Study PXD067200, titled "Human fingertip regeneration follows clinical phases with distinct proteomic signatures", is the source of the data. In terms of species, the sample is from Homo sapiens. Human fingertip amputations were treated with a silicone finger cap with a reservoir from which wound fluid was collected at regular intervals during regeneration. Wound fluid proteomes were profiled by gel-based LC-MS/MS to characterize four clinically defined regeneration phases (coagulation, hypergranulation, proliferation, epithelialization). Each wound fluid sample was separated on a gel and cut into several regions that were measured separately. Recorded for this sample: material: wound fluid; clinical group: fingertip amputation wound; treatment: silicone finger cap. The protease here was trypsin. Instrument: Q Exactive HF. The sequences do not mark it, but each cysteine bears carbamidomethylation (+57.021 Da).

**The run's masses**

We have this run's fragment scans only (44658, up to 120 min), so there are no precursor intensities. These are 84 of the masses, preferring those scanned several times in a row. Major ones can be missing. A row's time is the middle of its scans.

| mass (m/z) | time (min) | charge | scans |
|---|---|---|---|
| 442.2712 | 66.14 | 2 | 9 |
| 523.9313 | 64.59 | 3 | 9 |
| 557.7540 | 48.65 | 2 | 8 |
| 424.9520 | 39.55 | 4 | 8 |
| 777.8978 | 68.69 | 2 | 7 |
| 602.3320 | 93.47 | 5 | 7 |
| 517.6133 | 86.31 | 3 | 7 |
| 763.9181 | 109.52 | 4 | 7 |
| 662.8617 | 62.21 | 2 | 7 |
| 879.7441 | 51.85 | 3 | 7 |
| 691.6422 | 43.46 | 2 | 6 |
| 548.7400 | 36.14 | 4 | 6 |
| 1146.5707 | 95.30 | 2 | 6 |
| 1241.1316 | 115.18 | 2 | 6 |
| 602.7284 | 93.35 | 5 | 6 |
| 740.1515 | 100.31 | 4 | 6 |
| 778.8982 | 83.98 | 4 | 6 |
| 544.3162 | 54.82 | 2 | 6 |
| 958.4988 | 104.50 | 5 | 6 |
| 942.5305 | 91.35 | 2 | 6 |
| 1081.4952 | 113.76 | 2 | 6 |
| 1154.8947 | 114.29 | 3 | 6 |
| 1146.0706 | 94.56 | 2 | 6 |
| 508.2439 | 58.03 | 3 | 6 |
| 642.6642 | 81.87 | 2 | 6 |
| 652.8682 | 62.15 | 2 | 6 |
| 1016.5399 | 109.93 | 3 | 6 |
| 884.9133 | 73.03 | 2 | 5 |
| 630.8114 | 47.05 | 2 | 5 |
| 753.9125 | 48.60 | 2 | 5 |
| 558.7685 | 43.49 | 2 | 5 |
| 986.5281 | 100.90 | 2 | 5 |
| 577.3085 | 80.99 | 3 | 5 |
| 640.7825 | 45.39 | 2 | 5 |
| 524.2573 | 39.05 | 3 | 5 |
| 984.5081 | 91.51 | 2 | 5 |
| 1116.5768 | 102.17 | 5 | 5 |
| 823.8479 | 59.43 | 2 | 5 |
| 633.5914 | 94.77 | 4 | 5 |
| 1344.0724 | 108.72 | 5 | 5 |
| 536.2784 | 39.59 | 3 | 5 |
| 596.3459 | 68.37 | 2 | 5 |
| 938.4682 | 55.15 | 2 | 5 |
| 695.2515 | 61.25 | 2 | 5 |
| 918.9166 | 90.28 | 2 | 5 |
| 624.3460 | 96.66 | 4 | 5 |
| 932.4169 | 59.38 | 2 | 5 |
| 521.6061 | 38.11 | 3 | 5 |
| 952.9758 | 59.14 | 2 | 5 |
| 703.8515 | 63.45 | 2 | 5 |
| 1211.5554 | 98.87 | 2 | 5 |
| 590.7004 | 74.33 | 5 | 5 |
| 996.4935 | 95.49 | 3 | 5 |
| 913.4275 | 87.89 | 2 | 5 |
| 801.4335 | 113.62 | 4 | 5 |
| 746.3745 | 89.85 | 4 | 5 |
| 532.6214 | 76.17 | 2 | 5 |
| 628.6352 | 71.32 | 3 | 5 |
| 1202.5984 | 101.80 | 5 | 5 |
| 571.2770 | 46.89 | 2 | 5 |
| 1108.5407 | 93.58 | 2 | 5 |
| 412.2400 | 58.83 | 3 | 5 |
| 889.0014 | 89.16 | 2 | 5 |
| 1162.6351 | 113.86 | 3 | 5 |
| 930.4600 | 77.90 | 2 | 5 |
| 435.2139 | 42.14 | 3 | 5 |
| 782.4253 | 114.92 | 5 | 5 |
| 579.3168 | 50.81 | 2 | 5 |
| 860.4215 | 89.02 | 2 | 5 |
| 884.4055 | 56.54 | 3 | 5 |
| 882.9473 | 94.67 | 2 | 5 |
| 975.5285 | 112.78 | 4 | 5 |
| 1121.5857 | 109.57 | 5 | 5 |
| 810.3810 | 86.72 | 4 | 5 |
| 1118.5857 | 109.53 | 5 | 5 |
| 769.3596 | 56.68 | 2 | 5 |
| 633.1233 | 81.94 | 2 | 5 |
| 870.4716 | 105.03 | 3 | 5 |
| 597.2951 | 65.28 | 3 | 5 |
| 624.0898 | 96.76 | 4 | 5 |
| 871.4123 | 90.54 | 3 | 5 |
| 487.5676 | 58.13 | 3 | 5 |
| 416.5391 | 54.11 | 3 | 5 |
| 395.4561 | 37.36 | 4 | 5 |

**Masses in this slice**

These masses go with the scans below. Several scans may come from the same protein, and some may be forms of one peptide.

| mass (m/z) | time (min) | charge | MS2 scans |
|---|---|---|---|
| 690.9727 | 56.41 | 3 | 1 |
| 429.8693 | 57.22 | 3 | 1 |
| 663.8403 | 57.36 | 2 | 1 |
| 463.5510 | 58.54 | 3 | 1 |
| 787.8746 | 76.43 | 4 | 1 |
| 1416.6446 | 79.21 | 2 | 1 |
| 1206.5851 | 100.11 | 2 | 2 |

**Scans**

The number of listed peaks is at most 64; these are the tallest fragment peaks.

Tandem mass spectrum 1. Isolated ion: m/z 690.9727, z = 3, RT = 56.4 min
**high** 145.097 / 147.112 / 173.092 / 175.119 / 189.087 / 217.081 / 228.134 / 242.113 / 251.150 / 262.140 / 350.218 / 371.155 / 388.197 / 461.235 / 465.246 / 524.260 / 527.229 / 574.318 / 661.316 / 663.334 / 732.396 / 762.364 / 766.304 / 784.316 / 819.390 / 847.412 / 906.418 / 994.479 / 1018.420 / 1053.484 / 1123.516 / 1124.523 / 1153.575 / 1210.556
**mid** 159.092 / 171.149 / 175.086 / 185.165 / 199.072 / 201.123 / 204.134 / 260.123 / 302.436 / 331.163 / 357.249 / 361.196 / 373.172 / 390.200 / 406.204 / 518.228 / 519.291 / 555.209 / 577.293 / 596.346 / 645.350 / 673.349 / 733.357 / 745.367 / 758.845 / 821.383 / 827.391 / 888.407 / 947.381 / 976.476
Best hit: TSDNHGATYAFSGTHYWR [near certain]
Assigned peaks:
m/z 159.092: imm W
m/z 175.119: y(1)
m/z 189.087: b(2)
m/z 331.163: y(4)++
m/z 361.196: y(2)
m/z 373.172: y(5)-NH3++
m/z 524.260: y(3)
m/z 555.209: b(5)
m/z 661.316: y(4)
m/z 758.845: y(13)++
m/z 762.364: y(5)
m/z 766.304: b(8)-H2O
m/z 784.316: b(8)
m/z 819.390: y(6)
m/z 827.391: y(14)++
m/z 888.407: y(7)-H2O
m/z 906.418: y(7)
m/z 947.381: b(9)
m/z 1018.420: b(10)
m/z 1053.484: y(8)
m/z 1124.523: y(9)

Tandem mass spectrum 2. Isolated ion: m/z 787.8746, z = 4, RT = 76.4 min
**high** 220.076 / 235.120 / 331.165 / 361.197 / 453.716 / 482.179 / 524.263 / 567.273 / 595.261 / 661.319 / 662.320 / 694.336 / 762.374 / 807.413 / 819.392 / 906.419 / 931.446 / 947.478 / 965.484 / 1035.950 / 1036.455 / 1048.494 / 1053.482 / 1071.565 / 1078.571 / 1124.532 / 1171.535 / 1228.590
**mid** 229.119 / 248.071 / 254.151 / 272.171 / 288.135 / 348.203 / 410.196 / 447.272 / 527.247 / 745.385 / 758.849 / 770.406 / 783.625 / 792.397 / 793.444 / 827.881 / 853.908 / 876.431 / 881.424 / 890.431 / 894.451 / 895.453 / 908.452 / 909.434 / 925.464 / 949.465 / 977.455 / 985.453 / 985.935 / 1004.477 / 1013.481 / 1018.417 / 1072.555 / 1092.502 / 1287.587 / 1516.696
Relative to scan 1, the neutral mass is about 1077.57 Da heavier. Shared peaks include scan 1's y(4), y(4)++, y(5), y(6), y(7), y(8), y(9) and y(13)++.
Best hit: CSPHLVLSALTSDNHGATYAFSGTHYWR [near certain]
Assigned peaks:
m/z 220.076: a(2)
m/z 235.120: int. PH
m/z 248.071: b(2)
m/z 331.165: y(4)++
m/z 348.203: int. PHL
m/z 361.197: y(2)
m/z 410.196: y(6)++
m/z 447.272: int. PHLV
m/z 453.716: y(7)++
m/z 482.179: b(4)
m/z 524.263: y(3)
m/z 527.247: y(8)++
m/z 567.273: a(5)
m/z 595.261: b(5)
m/z 661.319: y(4)
m/z 694.336: b(6)
m/z 758.849: y(13)++
m/z 762.374: y(5)
m/z 783.625: precursor-NH3++++
m/z 807.413: b(7)
m/z 819.392: y(6)
m/z 876.431: b(8)-H2O
m/z 894.451: b(8)
m/z 895.453: b(8) isotope
m/z 906.419: y(7)
m/z 931.446: b(18)++
m/z 947.478: b(9)-H2O
m/z 965.484: b(9)
m/z 1004.477: b(19)-NH3++
m/z 1035.950: y(18)++
m/z 1036.455: y(8)-NH3
m/z 1048.494: b(20)++
m/z 1053.482: y(8)
m/z 1078.571: b(10)
m/z 1092.502: y(19)++
m/z 1124.532: y(9)
m/z 1171.535: y(21)++
m/z 1287.587: y(10)
m/z 1516.696: y(13)

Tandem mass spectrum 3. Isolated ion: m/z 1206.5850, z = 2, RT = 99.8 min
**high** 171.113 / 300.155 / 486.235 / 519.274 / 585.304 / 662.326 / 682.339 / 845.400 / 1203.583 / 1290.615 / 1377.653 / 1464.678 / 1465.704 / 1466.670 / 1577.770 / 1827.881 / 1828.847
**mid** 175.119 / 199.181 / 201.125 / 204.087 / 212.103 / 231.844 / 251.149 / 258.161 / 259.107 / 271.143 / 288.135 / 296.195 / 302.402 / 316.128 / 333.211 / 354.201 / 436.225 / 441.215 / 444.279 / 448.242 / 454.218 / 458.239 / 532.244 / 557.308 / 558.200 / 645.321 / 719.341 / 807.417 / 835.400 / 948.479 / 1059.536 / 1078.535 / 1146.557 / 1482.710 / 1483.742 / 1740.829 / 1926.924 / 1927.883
Best hit: GLEWVSYISSSGSTIYYADSVK [near certain]
Assigned peaks:
m/z 171.113: b(2)
m/z 201.125: int. IS
m/z 288.135: int. EW-CO
m/z 300.155: b(3)
m/z 316.128: int. EW
m/z 333.211: y(3)
m/z 448.242: y(4)
m/z 458.239: a(4)
m/z 486.235: b(4)
m/z 519.274: y(5)
m/z 557.308: a(5)
m/z 585.304: b(5)
m/z 682.339: y(6)
m/z 835.400: b(7)
m/z 845.400: y(7)
m/z 948.479: b(8)
m/z 1059.536: y(9)
m/z 1146.557: y(10)
m/z 1203.583: y(11)
m/z 1290.615: y(12)
m/z 1377.653: y(13)
m/z 1464.678: y(14)
m/z 1577.770: y(15)
m/z 1740.829: y(16)
m/z 1827.881: y(17)
m/z 1926.924: y(18)

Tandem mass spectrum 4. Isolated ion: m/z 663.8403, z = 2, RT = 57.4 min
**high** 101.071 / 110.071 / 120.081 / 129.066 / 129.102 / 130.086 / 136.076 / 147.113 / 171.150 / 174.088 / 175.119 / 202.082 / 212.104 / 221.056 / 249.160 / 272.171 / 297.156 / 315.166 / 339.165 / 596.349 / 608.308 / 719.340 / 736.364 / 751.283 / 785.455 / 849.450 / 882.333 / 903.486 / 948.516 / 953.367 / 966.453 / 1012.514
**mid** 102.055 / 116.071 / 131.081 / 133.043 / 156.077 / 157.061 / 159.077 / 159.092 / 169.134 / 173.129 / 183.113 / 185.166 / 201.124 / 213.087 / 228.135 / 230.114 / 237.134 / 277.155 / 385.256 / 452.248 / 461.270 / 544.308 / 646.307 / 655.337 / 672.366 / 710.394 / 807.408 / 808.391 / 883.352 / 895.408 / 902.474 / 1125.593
Best hit: NSLYLQM(+15.99)NSLK [near certain]
Assigned peaks:
m/z 101.071: imm Q
m/z 129.102: y(1)-H2O
m/z 130.086: y(1)-NH3
m/z 136.076: imm Y
m/z 147.113: y(1)
m/z 174.088: a(2)
m/z 202.082: b(2)
m/z 297.156: b(3)-H2O
m/z 315.166: b(3)
m/z 461.270: y(4)
m/z 544.308: y(5)-CH4SO
m/z 608.308: y(5)
m/z 672.366: y(6)-CH4SO
m/z 719.340: y(6)-NH3
m/z 736.364: y(6)
m/z 785.455: y(7)-CH4SO
m/z 849.450: y(7)
m/z 948.516: y(8)-CH4SO
m/z 1012.514: y(8)
m/z 1125.593: y(9)

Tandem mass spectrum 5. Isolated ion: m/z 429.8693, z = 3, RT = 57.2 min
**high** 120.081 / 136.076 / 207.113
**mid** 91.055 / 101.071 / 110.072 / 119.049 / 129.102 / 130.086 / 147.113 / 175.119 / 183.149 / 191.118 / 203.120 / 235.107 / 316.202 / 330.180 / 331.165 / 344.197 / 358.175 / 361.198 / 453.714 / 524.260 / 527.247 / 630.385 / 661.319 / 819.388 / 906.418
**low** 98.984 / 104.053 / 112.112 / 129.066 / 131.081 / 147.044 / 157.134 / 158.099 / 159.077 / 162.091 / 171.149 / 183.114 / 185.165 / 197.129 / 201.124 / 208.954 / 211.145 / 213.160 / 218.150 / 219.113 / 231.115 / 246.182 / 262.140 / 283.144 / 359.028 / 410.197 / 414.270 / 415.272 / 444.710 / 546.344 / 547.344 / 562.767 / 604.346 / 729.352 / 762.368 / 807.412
Relative to scan 1, the neutral mass is about 783.31 Da lighter. The peaks in common include scan 1's y(1), y(2), y(3), y(4), y(4)++, y(5), y(6) and y(7). Shifted by that mass: scan 1's b(10) to 235.107 (b(2) here).
Best hit: YAFSGTHYWR [near certain]
Assigned peaks:
m/z 110.072: imm H
m/z 120.081: imm F
m/z 131.081: int. GT-CO
m/z 136.076: imm Y
m/z 159.077: int. GT
m/z 175.119: y(1)
m/z 191.118: int. AF-CO
m/z 207.113: a(2)
m/z 219.113: int. AF
m/z 235.107: b(2)
m/z 331.165: y(4)++
m/z 361.198: y(2)
m/z 410.197: y(6)++
m/z 444.710: y(7)-H2O++
m/z 453.714: y(7)++
m/z 524.260: y(3)
m/z 527.247: y(8)++
m/z 562.767: y(9)++
m/z 661.319: y(4)
m/z 762.368: y(5)
m/z 819.388: y(6)
m/z 906.418: y(7)

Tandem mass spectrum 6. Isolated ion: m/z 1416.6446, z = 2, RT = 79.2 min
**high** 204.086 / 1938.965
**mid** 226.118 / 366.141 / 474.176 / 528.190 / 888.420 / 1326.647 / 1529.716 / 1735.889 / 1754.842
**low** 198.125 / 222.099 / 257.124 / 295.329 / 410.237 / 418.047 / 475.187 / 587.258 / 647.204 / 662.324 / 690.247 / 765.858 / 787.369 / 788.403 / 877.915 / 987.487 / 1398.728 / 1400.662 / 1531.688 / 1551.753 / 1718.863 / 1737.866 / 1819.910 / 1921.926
Best hit: ALPQPQN(+1095.40)VTSLLGCTH as its M+1 isotope [very likely]
Assigned peaks:
m/z 198.125: int. PQ-CO
m/z 204.086: HexNAc oxonium
m/z 226.118: int. PQ
m/z 257.124: y(2)
m/z 366.141: HexHexNAc oxonium
m/z 410.237: b(4)
m/z 474.176: y(4)
m/z 528.190: Hex2HexNAc oxonium
m/z 587.258: y(5)
m/z 787.369: y(7)
m/z 888.420: y(8)
m/z 987.487: y(9)
m/z 1326.647: y(12)
m/z 1551.753: y(14)
m/z 1735.889: Y0
m/z 1938.965: Y1

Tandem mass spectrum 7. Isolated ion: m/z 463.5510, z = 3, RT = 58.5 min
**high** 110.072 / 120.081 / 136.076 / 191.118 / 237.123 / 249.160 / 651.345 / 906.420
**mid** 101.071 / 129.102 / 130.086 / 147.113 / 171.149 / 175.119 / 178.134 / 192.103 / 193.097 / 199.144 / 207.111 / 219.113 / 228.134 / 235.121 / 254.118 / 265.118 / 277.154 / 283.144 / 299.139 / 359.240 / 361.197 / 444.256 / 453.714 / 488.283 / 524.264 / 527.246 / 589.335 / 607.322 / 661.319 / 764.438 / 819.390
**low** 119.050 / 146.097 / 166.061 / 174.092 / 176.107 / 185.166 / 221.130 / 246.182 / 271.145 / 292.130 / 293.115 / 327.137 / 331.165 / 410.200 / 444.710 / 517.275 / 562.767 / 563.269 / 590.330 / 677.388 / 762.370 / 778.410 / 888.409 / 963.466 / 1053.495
Compared with scan 5, this peptide measures about 101.05 Da heavier. Recurring here: scan 5's y(4)++, y(5), y(6), y(6)++, y(7), y(7)++, y(8)++ and y(9)++.
Best hit: TYAFSGTHYWR [near certain]
Assigned peaks:
m/z 110.072: imm H
m/z 120.081: imm F
m/z 136.076: imm Y
m/z 175.119: y(1)
m/z 191.118: int. AF-CO
m/z 219.113: int. AF
m/z 237.123: a(2)
m/z 254.118: y(3)-NH3++
m/z 265.118: b(2)
m/z 292.130: int. FSG
m/z 331.165: y(4)++
m/z 361.197: y(2)
m/z 410.200: y(6)++
m/z 444.710: y(7)-H2O++
m/z 453.714: y(7)++
m/z 524.264: y(3)
m/z 527.246: y(8)++
m/z 562.767: y(9)++
m/z 563.269: y(9)++ isotope
m/z 661.319: y(4)
m/z 762.370: y(5)
m/z 819.390: y(6)
m/z 888.409: y(7)-H2O
m/z 906.420: y(7)
m/z 1053.495: y(8)

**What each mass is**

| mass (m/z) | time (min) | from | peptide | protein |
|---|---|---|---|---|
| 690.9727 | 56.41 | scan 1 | TSDNHGATYAFSGTHYWR | HPX |
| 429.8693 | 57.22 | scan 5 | YAFSGTHYWR | HPX |
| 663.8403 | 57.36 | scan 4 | NSLYLQM(+15.99)NSLK | IGHV3-72 |
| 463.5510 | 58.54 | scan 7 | TYAFSGTHYWR | HPX |
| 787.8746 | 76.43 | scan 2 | CSPHLVLSALTSDNHGATYAFSGTHYWR | HPX |
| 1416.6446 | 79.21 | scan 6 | ALPQPQN(+1095.40)VTSLLGCTH as its M+1 isotope | HPX |
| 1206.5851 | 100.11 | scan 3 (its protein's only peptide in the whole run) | GLEWVSYISSSGSTIYYADSVK | IGHV3-48 (rests on one peptide) |

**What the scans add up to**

- Scans 1, 2, 5, 6 and 7: 5 peptides of Hemopexin (HPX, P02790). These scans cover residues 257-284 and 447-462 of its 462 residues.